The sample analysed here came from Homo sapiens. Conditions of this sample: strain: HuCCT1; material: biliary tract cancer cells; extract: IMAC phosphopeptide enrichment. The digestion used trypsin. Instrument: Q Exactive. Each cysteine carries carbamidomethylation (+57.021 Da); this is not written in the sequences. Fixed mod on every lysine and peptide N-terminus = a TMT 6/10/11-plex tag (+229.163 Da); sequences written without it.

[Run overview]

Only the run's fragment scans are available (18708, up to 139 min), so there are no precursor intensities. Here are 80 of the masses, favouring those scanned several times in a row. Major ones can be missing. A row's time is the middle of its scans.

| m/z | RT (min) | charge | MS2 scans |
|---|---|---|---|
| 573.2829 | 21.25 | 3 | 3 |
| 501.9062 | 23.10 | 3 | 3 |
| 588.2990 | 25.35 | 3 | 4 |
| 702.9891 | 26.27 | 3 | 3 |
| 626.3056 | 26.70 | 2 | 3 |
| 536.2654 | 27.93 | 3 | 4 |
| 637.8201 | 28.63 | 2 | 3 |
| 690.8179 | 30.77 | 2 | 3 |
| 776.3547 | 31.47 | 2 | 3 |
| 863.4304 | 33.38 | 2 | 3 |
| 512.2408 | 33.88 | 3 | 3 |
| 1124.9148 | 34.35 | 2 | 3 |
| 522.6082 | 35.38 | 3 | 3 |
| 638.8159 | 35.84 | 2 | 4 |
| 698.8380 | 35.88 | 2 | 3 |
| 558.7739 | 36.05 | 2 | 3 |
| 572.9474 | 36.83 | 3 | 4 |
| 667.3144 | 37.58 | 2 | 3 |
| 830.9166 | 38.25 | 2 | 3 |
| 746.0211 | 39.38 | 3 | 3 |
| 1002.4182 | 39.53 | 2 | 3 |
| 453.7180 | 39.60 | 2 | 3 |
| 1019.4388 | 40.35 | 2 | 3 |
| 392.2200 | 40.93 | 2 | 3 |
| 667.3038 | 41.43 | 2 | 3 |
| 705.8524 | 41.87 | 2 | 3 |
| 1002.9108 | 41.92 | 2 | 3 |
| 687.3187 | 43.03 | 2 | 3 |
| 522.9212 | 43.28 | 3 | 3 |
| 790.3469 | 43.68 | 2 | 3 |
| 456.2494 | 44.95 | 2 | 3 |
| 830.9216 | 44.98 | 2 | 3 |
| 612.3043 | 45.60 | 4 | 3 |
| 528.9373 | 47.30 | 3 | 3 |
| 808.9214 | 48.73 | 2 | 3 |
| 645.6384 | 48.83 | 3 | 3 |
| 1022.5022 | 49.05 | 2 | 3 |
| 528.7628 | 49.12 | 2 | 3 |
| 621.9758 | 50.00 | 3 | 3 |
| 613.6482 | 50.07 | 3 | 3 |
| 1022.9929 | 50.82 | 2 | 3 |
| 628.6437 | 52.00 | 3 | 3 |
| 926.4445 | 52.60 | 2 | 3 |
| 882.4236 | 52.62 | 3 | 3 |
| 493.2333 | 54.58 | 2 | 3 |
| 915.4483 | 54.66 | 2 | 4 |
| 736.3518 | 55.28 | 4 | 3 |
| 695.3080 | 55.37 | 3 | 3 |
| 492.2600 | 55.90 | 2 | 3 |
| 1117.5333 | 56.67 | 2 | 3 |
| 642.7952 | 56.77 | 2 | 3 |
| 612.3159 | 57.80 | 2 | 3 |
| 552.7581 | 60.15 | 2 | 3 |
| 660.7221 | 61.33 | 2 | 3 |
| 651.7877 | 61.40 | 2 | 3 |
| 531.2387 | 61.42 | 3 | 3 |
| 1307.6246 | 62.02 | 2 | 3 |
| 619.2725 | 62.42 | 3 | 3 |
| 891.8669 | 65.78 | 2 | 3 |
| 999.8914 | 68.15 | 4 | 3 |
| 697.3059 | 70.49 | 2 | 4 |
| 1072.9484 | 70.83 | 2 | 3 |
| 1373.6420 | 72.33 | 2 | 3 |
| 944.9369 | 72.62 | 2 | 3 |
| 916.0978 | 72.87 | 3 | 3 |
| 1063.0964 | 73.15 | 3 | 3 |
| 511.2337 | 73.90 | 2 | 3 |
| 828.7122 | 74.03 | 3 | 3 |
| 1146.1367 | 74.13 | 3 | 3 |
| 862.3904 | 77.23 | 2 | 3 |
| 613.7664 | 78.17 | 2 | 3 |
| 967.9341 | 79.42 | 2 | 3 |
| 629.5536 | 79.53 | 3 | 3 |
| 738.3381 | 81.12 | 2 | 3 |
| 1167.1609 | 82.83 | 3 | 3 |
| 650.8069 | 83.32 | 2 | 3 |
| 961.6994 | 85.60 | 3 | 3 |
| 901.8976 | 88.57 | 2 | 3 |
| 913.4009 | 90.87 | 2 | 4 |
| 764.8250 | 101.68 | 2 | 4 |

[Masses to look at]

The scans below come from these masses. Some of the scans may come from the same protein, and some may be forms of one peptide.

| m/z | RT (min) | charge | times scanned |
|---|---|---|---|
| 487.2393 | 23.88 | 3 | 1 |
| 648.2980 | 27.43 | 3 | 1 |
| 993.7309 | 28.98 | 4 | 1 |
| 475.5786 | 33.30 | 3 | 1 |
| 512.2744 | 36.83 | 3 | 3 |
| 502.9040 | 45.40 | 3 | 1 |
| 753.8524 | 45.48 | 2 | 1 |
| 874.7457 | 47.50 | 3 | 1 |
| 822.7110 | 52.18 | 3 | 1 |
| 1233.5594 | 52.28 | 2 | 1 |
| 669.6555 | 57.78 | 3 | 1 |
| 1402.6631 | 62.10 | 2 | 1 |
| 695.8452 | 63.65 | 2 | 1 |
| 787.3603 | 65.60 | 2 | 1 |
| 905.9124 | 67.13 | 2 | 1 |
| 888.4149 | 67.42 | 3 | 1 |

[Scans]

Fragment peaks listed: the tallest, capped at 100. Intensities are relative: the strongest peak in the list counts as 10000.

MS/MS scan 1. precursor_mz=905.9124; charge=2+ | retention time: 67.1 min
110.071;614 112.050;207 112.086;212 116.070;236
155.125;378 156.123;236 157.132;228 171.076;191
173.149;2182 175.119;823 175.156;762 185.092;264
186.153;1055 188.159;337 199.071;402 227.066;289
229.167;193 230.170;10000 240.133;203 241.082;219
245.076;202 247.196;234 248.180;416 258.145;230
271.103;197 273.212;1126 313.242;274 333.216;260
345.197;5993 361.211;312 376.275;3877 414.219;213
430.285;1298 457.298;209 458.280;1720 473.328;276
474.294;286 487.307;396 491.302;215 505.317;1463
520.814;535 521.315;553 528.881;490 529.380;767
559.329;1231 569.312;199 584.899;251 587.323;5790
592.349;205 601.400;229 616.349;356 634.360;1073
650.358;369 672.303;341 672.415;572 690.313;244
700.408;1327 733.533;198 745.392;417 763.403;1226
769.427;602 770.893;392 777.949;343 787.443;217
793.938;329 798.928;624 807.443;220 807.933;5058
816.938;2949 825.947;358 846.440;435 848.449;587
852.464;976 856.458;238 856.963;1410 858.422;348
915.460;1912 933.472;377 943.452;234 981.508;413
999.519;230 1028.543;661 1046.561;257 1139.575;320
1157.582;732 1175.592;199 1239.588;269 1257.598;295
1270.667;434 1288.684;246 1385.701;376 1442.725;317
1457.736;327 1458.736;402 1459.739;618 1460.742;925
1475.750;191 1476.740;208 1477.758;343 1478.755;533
Candidate sequences:
1. DIEIS(ph)T(ph)EEEK [0.99]
Source protein: La-related protein 7 (LARP7, Q4G0J3)
Peak labels: 230.170: tag ion; 345.197: b1; 376.275: y1; 430.285: a2; 458.280: b2; 487.307: y2-H2O; 505.317: y2; 559.329: a3; 569.312: b3-H2O; 587.323: b3; 616.349: y3-H2O; 634.360: y3; 672.415: a4; 700.408: b4; 745.392: y4-H2O; 763.403: y4; 769.427: b5-H3PO4; 846.440: y5-H3PO4

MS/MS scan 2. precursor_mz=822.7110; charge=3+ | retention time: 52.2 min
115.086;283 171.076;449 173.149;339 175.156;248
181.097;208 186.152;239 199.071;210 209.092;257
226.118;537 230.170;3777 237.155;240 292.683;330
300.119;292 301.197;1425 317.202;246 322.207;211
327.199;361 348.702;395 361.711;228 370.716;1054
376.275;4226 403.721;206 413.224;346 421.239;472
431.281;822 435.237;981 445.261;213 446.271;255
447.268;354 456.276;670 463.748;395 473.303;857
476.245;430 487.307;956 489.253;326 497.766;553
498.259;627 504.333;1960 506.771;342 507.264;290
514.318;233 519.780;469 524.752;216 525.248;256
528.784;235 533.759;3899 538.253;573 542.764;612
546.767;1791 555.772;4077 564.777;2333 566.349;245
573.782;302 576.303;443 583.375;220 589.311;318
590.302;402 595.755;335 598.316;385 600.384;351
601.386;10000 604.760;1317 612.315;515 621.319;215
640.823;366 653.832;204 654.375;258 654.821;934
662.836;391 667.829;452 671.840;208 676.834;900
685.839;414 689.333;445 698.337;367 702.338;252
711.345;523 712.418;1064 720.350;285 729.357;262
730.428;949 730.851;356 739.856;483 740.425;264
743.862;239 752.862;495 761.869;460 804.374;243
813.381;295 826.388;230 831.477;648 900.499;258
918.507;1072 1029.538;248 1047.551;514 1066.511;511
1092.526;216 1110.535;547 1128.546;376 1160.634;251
Candidate sequences:
1. SRPT(ph)SEGSDIES(ph)TEPQK [0.35]
2. SRPTS(ph)EGSDIES(ph)TEPQK [0.30]
3. SRPT(ph)SEGS(ph)DIESTEPQK [0.10]
4. SRPTS(ph)EGS(ph)DIESTEPQK [0.10]
The site of the modification is ambiguous.
Source protein: La-related protein 7 (LARP7, Q4G0J3)
Peak labels for the first candidate: 226.118: internal PQ; 230.170: tag ion; 237.155: b2++; 292.683: y3-NH3++; 301.197: y3++; 317.202: b1; 327.199: b4-H3PO4++; 370.716: b5-H3PO4++; 376.275: y1; 435.237: b6-H3PO4++; 456.276: b2-NH3; 463.748: b7-H3PO4++; 473.303: b2; 487.307: y2-NH3; 504.333: y2; 507.264: b8-H3PO4++; 564.777: b9-H3PO4++; 583.375: y3-H2O; 601.386: y3; 604.760: b9-H2O++; 621.319: b10-H3PO4++; 685.839: b11-H3PO4++; 712.418: y4-H2O; 730.428: y4; 740.425: b5-H3PO4; 831.477: y5; 900.499: y6-H3PO4; 1029.538: y7-H3PO4; 1128.546: b9-H3PO4

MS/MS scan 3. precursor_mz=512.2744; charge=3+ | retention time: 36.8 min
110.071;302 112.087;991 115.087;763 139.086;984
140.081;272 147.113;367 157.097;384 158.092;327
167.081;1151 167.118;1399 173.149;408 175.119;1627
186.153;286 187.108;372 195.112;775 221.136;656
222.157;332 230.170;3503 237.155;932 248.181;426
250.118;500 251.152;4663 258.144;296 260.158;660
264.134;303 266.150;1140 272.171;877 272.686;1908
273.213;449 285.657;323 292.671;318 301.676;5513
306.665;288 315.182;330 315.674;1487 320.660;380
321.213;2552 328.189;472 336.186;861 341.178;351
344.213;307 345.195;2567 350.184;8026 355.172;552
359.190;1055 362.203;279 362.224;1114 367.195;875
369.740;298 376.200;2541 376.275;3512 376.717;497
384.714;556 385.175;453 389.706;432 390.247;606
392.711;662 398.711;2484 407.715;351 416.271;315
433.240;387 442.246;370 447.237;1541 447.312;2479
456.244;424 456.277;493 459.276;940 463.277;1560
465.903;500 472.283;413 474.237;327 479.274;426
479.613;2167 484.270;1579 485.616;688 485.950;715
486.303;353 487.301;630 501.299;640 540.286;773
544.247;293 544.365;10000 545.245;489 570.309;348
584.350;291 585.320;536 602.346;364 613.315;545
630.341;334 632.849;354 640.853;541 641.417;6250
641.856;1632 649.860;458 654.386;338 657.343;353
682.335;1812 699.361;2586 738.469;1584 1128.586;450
Candidate sequences:
1. NEPEPEQPIPR [0.90]
Source protein: Serine/threonine-protein kinase BRSK2 (BRSK2, Q8IWQ3)
Peak labels: 112.087: imm. R-NH3; 158.092: y1-NH3; 175.119: y1; 230.170: tag ion; 272.171: y2; 344.213: b1; 570.309: b3

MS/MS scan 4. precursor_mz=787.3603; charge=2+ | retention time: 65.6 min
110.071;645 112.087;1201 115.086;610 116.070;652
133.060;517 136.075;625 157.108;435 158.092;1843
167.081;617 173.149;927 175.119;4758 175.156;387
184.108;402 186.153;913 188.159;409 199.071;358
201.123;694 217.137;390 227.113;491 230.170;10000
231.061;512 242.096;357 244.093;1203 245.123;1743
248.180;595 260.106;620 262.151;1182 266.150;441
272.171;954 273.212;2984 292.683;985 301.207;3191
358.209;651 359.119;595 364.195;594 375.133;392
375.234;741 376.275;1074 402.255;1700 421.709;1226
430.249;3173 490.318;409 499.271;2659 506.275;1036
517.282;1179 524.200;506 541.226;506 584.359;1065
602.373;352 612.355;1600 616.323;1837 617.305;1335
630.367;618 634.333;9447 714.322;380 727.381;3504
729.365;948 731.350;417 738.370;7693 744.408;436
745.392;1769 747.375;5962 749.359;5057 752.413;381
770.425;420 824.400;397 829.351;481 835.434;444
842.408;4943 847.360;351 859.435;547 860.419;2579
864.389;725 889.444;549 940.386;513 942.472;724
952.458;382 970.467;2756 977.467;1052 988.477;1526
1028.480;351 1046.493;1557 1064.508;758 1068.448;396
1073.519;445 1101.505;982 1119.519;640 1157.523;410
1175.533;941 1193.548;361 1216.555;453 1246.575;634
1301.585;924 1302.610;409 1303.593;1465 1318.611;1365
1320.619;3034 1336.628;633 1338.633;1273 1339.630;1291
Candidate sequences:
1. AES(ph)LDDQMLSR [0.99]
Source protein: FYVE, RhoGEF and PH domain-containing protein 6 (FGD6, Q6ZV73)
Peak labels: 112.087: imm. R-NH3; 157.108: y1-H2O; 158.092: y1-NH3; 175.119: y1; 201.123: internal LS; 230.170: tag ion; 231.061: internal DD; 244.093: internal DQ; 245.123: y2-NH3; 260.106: internal QM; 262.151: y2; 273.212: a1; 301.207: b1; 358.209: y3-NH3; 359.119: internal DDQ; 375.133: internal DQM; 375.234: y3; 402.255: a2; 430.249: b2; 499.271: b3-H3PO4; 506.275: y4; 612.355: b4-H3PO4; 616.323: y5-H2O; 617.305: y5-NH3; 634.333: y5; 727.381: b5-H3PO4; 731.350: y6-H2O; 738.370: precursor-H3PO4++; 749.359: y6; 842.408: b6-H3PO4; 847.360: y7-NH3; 864.389: y7; 940.386: b6; 970.467: b7-H3PO4; 977.467: y8; 1046.493: y9-H3PO4; 1068.448: b7; 1101.505: b8-H3PO4; 1175.533: y10-H3PO4

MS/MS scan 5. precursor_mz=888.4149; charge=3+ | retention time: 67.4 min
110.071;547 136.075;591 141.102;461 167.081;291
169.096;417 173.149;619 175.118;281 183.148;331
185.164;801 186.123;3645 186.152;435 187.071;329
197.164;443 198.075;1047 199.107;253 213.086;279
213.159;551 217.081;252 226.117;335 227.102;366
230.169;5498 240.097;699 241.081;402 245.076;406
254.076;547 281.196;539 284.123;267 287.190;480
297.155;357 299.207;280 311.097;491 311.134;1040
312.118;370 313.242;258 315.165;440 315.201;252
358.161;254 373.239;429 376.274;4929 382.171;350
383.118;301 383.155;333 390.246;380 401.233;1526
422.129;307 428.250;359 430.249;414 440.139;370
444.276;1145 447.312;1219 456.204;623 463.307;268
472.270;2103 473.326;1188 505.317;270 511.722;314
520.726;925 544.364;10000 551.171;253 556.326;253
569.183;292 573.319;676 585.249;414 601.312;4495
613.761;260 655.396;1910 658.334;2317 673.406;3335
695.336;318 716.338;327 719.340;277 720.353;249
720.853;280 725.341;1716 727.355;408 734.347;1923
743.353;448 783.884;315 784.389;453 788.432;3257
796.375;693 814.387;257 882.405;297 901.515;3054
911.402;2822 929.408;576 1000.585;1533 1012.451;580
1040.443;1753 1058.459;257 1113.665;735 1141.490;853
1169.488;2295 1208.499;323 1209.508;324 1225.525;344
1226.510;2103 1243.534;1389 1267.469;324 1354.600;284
Candidate sequences: unidentified

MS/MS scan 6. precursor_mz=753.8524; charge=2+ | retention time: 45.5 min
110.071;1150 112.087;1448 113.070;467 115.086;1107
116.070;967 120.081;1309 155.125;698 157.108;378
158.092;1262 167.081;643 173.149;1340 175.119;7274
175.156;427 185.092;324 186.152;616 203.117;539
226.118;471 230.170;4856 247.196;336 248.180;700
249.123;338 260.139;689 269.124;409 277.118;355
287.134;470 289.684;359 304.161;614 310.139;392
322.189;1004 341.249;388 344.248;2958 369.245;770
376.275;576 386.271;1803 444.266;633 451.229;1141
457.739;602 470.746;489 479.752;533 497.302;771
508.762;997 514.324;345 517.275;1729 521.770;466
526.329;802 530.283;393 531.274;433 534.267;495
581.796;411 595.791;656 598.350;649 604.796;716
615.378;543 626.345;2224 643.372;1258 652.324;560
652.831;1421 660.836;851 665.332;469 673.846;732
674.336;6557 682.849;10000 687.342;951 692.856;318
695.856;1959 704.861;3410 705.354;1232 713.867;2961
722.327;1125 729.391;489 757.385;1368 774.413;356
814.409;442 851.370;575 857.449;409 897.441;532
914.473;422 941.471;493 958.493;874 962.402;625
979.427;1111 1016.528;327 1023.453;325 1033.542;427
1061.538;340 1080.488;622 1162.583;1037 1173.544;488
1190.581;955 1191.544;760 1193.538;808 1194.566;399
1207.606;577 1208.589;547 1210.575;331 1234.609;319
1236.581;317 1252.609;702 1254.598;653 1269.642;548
Candidate sequences:
1. RQEMTT(ph)FER [0.85]
2. RQEMT(ph)TFER [0.10]
The site of the modification is ambiguous.
Source protein: Germinal center-associated signaling and motility-like protein (GCSAML, Q5JQS6)
Peak labels for the first candidate: 112.087: imm. R-NH3; 120.081: imm. F; 157.108: y1-H2O; 158.092: y1-NH3; 175.119: y1; 230.170: tag ion; 287.134: y2-NH3; 304.161: y2; 386.271: b1; 451.229: y3; 479.752: b6-H3PO4++; 497.302: b2-NH3; 514.324: b2; 534.267: y4-H3PO4; 615.378: a3; 626.345: b3-NH3; 643.372: b3; 704.861: precursor-H3PO4++; 757.385: b4-NH3; 774.413: b4; 857.449: b5-H2O; 958.493: b6-H3PO4; 1023.453: y8-H3PO4; 1234.609: b8-H3PO4

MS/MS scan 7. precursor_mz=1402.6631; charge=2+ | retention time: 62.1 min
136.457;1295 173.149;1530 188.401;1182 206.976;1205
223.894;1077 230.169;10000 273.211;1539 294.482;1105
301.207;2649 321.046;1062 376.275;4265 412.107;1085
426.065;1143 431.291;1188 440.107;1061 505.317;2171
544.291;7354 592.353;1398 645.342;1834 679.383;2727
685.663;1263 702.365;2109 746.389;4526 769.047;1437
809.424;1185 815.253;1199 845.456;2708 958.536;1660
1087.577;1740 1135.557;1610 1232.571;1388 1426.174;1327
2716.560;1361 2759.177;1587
Candidate sequences:
1. AAGDTTVIENSDVS(ph)PETESSEK [0.65]
2. AAGDTTVIENS(ph)DVSPETESSEK [0.30]
The site of the modification is ambiguous.
Source protein: Kinectin (KTN1, Q86UP2)
Peak labels for the first candidate: 230.169: tag ion; 273.211: a1; 301.207: b1; 376.275: y1; 505.317: y2; 544.291: b4; 592.353: y3; 645.342: b5; 679.383: y4; 746.389: b6; 845.456: b7; 958.536: b8; 1087.577: b9; 1135.557: y8

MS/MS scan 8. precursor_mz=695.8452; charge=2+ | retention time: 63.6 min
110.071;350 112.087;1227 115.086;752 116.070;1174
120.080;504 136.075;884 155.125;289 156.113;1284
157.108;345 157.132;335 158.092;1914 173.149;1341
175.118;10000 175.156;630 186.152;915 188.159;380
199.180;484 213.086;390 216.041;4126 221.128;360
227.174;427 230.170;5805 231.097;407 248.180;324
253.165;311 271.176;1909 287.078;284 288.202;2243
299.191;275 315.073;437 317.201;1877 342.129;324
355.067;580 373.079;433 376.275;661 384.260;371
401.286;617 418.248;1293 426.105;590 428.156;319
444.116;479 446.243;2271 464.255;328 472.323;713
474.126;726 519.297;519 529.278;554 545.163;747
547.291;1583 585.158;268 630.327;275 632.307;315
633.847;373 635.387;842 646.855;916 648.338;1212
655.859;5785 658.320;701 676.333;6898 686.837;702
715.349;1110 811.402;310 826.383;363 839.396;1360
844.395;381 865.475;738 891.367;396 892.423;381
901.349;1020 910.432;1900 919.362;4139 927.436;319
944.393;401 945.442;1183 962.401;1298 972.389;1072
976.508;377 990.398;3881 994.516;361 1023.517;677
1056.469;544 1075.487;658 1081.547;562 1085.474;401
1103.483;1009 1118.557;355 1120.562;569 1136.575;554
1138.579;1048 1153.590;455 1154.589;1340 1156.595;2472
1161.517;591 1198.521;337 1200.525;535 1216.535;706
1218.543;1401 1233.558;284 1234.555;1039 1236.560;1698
Candidate sequences:
1. SETEY(ph)ALLR [0.99]
Source protein: Germinal center-associated signaling and motility-like protein (GCSAML, Q5JQS6)
Peak labels: 112.087: imm. R-NH3; 136.075: imm. Y; 157.108: y1-H2O; 158.092: y1-NH3; 175.118: y1; 199.180: internal LL-CO; 213.086: internal ET-H2O; 216.041: imm. Y(ph); 227.174: internal LL; 230.170: tag ion; 231.097: internal ET; 271.176: y2-NH3; 287.078: internal Y(ph)A-CO; 288.202: y2; 315.073: internal Y(ph)A; 317.201: b1; 355.067: internal EY(ph)-H2O; 373.079: internal EY(ph); 384.260: y3-NH3; 401.286: y3; 418.248: a2; 426.105: internal EY(ph)A-H2O; 428.156: internal Y(ph)AL; 444.116: internal EY(ph)A; 446.243: b2; 472.323: y4; 474.126: internal TEY(ph); 519.297: a3; 529.278: b3-H2O; 545.163: internal TEY(ph)A; 547.291: b3; 646.855: precursor-H3PO4++; 648.338: a4; 658.320: b4-H2O; 676.333: b4; 686.837: precursor-H2O++; 715.349: y5; 826.383: y6-H2O; 844.395: y6; 891.367: a5; 901.349: b5-H2O; 919.362: b5; 927.436: y7-H2O; 945.442: y7; 962.401: a6; 972.389: b6-H2O; 990.398: b6; 1056.469: y8-H2O; 1075.487: a7; 1085.474: b7-H2O; 1103.483: b7

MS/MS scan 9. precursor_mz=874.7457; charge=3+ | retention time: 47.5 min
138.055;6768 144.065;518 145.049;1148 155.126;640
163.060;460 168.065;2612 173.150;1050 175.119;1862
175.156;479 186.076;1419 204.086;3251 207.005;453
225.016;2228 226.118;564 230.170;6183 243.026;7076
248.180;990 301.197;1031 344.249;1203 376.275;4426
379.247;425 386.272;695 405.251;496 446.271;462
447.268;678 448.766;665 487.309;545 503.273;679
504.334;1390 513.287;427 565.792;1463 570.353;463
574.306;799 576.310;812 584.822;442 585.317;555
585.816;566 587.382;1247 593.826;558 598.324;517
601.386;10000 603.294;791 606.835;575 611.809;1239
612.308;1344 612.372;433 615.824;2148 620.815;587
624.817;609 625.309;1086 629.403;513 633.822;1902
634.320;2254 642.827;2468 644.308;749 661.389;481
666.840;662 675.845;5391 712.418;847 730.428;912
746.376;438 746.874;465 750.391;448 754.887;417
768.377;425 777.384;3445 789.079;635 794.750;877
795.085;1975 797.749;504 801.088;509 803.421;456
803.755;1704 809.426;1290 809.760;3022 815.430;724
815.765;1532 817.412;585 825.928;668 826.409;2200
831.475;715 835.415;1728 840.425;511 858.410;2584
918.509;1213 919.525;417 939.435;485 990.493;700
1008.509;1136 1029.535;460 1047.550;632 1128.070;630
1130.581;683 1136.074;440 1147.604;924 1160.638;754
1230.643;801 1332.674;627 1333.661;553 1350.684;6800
Candidate sequences:
1. RSRPT(ph)SEGS(ph)DIESTEPQK [0.45]
2. RSRPT(ph)SEGSDIES(ph)TEPQK [0.35]
3. RSRPTS(ph)EGS(ph)DIESTEPQK [0.10]
4. RSRPTS(ph)EGSDIES(ph)TEPQK [0.05]
The site of the modification is ambiguous.
Source protein: La-related protein 7 (LARP7, Q4G0J3)
Peak labels for the first candidate: 230.170: tag ion; 301.197: y3++; 376.275: y1; 386.272: b1; 405.251: b5-H3PO4++; 448.766: b6-H3PO4++; 487.309: y2-NH3; 504.334: y2; 513.287: b7-H3PO4++; 601.386: y3; 612.372: b3-NH3; 629.403: b3; 712.418: y4-H2O; 730.428: y4; 831.475: y5; 918.509: y6; 1029.535: y7-H2O; 1047.550: y7; 1160.638: y8

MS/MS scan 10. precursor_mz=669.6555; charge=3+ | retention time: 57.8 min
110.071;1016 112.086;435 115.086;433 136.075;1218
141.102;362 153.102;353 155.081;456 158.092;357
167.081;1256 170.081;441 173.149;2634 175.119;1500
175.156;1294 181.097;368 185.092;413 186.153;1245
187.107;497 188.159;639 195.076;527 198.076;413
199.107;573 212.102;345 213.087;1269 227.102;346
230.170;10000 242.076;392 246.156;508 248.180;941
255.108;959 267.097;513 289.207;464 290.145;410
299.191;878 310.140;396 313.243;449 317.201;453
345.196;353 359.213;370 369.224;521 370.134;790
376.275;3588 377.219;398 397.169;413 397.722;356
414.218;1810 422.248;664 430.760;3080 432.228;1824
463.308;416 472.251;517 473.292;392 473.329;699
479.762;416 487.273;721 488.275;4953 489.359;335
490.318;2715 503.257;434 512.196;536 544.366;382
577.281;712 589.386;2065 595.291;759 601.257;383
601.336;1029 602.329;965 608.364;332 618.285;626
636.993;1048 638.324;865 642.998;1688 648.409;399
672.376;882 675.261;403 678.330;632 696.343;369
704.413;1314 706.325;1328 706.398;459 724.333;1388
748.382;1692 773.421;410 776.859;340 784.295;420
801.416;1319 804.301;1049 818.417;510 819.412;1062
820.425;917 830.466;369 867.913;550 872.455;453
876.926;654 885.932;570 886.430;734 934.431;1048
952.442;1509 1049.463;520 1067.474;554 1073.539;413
Candidate sequences:
1. S(ph)DYEIDDRDVNK [0.99]
Source protein: La-related protein 1 (LARP1, Q6PKG0)
Peak labels: 112.086: imm. R-NH3; 136.075: imm. Y; 230.170: tag ion; 376.275: y1; 397.169: b1; 414.218: b2-H3PO4; 422.248: y5-NH3++; 430.760: y5++; 473.292: y2-NH3; 479.762: y6-NH3++; 488.275: y6++; 490.318: y2; 512.196: b2; 577.281: b3-H3PO4; 589.386: y3; 602.329: y8++; 636.993: precursor-H3PO4+++; 675.261: b3; 704.413: y4; 706.325: b4-H3PO4; 748.382: y10++; 804.301: b4; 819.412: b5-H3PO4; 934.431: b6-H3PO4; 1049.463: b7-H3PO4; 1073.539: y7-NH3

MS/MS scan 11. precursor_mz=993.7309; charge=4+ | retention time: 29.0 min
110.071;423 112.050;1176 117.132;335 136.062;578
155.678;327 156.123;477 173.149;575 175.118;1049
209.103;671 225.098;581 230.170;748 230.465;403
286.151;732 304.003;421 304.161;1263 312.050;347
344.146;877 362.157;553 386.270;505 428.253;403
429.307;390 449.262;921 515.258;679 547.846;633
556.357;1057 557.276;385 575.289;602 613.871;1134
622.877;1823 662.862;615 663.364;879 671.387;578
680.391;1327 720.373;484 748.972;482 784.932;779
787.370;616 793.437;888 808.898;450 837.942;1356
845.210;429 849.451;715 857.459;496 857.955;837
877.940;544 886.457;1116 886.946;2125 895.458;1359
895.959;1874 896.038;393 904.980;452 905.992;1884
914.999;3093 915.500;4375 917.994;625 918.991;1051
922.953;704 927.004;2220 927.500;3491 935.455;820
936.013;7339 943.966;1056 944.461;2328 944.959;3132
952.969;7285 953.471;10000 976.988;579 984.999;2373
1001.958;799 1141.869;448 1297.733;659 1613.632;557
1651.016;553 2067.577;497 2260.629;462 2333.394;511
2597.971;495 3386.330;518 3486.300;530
Candidate sequences: unassigned

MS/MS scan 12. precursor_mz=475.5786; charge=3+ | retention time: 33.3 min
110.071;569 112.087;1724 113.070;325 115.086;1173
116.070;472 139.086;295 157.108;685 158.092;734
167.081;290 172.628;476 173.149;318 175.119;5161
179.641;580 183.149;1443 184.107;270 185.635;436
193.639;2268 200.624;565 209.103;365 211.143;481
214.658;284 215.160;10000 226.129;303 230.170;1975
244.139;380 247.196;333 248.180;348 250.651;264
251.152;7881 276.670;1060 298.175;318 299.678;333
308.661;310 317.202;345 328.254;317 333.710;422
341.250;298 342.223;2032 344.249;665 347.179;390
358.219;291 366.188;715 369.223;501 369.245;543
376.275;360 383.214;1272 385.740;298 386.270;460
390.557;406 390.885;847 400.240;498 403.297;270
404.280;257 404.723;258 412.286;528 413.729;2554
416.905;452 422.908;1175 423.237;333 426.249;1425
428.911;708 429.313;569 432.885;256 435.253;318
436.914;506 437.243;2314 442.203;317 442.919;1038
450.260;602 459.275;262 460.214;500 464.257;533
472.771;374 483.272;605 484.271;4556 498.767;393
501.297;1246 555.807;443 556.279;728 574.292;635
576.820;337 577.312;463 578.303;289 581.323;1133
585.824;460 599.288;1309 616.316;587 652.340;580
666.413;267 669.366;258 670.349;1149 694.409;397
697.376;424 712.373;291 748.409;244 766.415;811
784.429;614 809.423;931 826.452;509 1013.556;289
Candidate sequences:
1. RDPISES(ph)RR [0.98]
Source protein: Frizzled-6 (FZD6, O60353)
Peak labels: 112.087: imm. R-NH3; 157.108: y1-H2O; 158.092: y1-NH3; 175.119: y1; 193.639: b1++; 200.624: y3-H3PO4++; 230.170: tag ion; 251.152: b2++; 298.175: internal PIS; 299.678: b3++; 308.661: y5-H3PO4++; 386.270: b1; 400.240: y3-H3PO4; 413.729: y7-H3PO4++; 442.919: precursor-H3PO4+++; 464.257: b6++; 484.271: b2-NH3; 498.767: b7-H3PO4++; 501.297: b2; 576.820: b8-H3PO4++; 581.323: b3-NH3; 616.316: y5-H3PO4; 694.409: b4-NH3; 826.452: y7-H3PO4

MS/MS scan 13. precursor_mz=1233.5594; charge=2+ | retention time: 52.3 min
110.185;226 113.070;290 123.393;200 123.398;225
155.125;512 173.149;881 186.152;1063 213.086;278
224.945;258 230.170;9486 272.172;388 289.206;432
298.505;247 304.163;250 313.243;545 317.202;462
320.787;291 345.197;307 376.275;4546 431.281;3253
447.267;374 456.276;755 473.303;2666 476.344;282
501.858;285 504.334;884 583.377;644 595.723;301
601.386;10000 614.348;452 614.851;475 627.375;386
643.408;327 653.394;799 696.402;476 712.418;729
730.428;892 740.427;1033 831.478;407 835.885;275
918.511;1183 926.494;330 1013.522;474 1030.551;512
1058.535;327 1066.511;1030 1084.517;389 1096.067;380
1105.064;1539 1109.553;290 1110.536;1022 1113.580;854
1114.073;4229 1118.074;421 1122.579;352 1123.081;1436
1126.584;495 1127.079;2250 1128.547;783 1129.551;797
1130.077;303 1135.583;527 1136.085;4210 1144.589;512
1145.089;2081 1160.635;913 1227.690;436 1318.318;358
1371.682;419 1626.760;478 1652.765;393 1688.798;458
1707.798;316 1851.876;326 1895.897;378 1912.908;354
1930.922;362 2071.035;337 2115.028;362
Candidate sequences:
1. SRPTS(ph)EGS(ph)DIESTEPQK [0.40]
2. SRPT(ph)SEGS(ph)DIESTEPQK [0.30]
3. SRPTS(ph)EGSDIES(ph)TEPQK [0.15]
4. SRPT(ph)SEGSDIES(ph)TEPQK [0.10]
The site of the modification is ambiguous.
Source protein: La-related protein 7 (LARP7, Q4G0J3)
Peak labels for the first candidate: 230.170: tag ion; 289.206: a1; 317.202: b1; 376.275: y1; 456.276: b2-NH3; 473.303: b2; 504.334: y2; 583.377: y3-H2O; 601.386: y3; 653.394: b4-H2O; 712.418: y4-H2O; 730.428: y4; 740.427: b5-H3PO4; 831.478: y5; 918.511: y6; 926.494: b7-H3PO4; 1160.635: y8

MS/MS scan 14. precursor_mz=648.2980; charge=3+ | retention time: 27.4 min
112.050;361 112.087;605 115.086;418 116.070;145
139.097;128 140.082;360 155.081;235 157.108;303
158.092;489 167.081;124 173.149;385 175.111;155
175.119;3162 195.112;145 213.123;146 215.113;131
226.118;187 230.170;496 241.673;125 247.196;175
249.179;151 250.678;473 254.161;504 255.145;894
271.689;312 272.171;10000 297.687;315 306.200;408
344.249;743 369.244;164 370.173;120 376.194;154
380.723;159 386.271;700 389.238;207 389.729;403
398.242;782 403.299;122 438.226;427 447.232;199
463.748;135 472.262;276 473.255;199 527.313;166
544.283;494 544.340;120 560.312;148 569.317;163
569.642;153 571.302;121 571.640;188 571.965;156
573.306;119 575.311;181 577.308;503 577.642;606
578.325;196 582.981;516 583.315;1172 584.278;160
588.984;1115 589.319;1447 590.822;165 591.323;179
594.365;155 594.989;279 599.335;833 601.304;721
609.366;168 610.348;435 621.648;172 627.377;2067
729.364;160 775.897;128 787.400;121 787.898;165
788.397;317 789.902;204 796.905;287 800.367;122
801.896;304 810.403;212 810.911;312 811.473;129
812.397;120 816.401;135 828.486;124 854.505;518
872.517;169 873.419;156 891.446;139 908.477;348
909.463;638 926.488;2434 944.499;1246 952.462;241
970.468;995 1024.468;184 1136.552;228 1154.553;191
Candidate sequences:
1. RRS(ph)PS(ph)PGSQGPAGSGR [0.99]
Source protein: Isoform 4 of RNA polymerase II subunit A C-terminal domain phosphatase (CTDP1, Q9Y5B0-4)
Peak labels: 112.087: imm. R-NH3; 157.108: y1-H2O; 158.092: y1-NH3; 175.119: y1; 215.113: y2-NH3; 230.170: tag ion; 271.689: b2++; 306.200: b3-H3PO4++; 376.194: y4; 386.271: b1; 438.226: b5-H3PO4++; 447.232: y5; 544.283: y6; 584.278: y7-NH3; 601.304: y7; 729.364: y8; 816.401: y9; 873.419: y10; 952.462: y11-H2O; 970.468: y11; 1136.552: y13-H3PO4

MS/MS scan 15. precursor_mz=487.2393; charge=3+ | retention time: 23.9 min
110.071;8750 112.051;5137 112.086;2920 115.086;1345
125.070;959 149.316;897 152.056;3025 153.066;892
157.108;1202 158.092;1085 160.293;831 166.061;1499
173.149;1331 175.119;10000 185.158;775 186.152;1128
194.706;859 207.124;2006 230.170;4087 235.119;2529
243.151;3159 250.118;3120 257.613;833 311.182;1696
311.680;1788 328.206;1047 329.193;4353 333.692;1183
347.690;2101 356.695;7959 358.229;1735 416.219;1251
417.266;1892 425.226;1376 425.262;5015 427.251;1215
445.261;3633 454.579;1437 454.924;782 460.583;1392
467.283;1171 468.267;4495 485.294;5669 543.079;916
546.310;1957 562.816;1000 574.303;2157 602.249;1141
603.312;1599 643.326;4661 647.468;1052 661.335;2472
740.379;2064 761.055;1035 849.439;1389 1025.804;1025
Candidate sequences:
1. AGSES(ph)PHPGRR [0.99]
Source protein: Nck-associated protein 5-like (NCKAP5L, Q9HCH0)
Peak labels: 110.071: imm. H; 112.086: imm. R-NH3; 157.108: y1-H2O; 158.092: y1-NH3; 175.119: y1; 207.124: internal PH-CO; 230.170: tag ion; 235.119: internal PH; 243.151: y4++; 311.182: internal PGR; 311.680: y5++; 358.229: b2; 417.266: a3; 427.251: b3-H2O; 445.261: b3; 454.579: precursor-H3PO4+++; 467.283: y4-H2O; 468.267: y4-NH3; 485.294: y4; 546.310: a4; 574.303: b4; 643.326: b5-H3PO4; 740.379: b6-H3PO4

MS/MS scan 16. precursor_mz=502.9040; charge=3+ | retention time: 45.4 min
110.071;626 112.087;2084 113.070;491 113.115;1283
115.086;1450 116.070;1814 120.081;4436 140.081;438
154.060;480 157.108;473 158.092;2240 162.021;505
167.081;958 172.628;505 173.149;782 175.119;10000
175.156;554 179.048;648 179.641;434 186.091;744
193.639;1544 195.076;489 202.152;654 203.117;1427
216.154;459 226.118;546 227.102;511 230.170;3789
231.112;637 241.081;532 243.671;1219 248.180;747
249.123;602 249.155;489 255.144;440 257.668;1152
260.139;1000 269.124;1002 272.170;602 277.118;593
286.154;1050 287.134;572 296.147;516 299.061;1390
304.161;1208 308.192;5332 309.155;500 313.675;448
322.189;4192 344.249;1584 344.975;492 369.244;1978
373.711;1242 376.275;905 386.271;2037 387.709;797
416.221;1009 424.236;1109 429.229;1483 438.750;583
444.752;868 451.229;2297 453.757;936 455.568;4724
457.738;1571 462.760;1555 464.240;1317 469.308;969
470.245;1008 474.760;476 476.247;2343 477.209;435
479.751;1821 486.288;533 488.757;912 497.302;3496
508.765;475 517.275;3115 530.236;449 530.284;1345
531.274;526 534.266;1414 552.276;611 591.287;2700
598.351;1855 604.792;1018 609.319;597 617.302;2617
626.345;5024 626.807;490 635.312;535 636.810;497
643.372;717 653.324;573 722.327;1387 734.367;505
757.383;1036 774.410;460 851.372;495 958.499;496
The same neutral mass as scan 6, at another charge and at about the same time. A modification may sit on another residue here, which would move the fragments between the two sites. Shared peaks include scan 6's b1, b3, b4, y1, y2 and y3.
Candidate sequences:
1. RQEMT(ph)TFER [0.90]
2. RQEMTT(ph)FER [0.10]
The site of the modification is ambiguous.
Source protein: Germinal center-associated signaling and motility-like protein (GCSAML, Q5JQS6)
Peak labels for the first candidate: 112.087: imm. R-NH3; 120.081: imm. F; 157.108: y1-H2O; 158.092: y1-NH3; 175.119: y1; 193.639: b1++; 226.118: y3++; 230.170: tag ion; 249.155: b2-NH3++; 257.668: b2++; 286.154: y2-H2O; 287.134: y2-NH3; 304.161: y2; 313.675: b3-NH3++; 322.189: b3++; 386.271: b1; 387.709: b4++; 429.229: b5-H3PO4++; 451.229: y3; 470.245: precursor-H3PO4+++; 479.751: b6-H3PO4++; 497.302: b2-NH3; 534.266: y4-H2O; 552.276: y4; 626.345: b3-NH3; 635.312: y5-H3PO4; 643.372: b3; 757.383: b4-NH3; 774.410: b4; 958.499: b6-H3PO4

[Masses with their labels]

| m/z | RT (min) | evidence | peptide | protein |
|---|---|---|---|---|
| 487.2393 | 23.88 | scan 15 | AGSES(ph)PHPGRR | NCKAP5L |
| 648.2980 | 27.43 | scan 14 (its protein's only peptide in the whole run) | RRS(ph)PS(ph)PGSQGPAGSGR | CTDP1 (rests on one peptide) |
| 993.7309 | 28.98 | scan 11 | unknown | - |
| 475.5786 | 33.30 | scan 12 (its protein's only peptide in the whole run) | RDPISES(ph)RR | FZD6 (rests on one peptide) |
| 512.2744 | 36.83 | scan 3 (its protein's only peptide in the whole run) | NEPEPEQPIPR | BRSK2 (rests on one peptide) |
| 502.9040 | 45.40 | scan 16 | RQEMT(ph)TFER (site uncertain) | GCSAML |
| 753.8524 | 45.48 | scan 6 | RQEMTT(ph)FER (site uncertain) | GCSAML |
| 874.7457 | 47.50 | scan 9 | RSRPT(ph)SEGS(ph)DIESTEPQK (site uncertain) | LARP7 |
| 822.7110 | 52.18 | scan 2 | SRPT(ph)SEGSDIES(ph)TEPQK (site uncertain) | LARP7 |
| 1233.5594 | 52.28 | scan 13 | SRPTS(ph)EGS(ph)DIESTEPQK (site uncertain) | LARP7 |
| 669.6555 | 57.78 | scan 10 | S(ph)DYEIDDRDVNK | LARP1 |
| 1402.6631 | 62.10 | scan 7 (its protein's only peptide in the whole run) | AAGDTTVIENSDVS(ph)PETESSEK (site uncertain) | KTN1 (rests on one peptide) |
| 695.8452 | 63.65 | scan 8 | SETEY(ph)ALLR | GCSAML |
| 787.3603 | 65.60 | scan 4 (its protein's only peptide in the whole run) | AES(ph)LDDQMLSR | FGD6 (rests on one peptide) |
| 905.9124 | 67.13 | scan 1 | DIEIS(ph)T(ph)EEEK | LARP7 |
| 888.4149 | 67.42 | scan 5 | unknown | - |

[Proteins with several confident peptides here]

- Scans 1, 2, 9 and 13: 3 peptides of La-related protein 7 (LARP7, Q4G0J3). These scans cover residues 253-270 and 333-342 of its 582 residues.
- Scans 6, 8 and 16: 2 peptides of Germinal center-associated signaling and motility-like protein (GCSAML, Q5JQS6). These scans cover residues 30-38 and 106-114 of its 135 residues.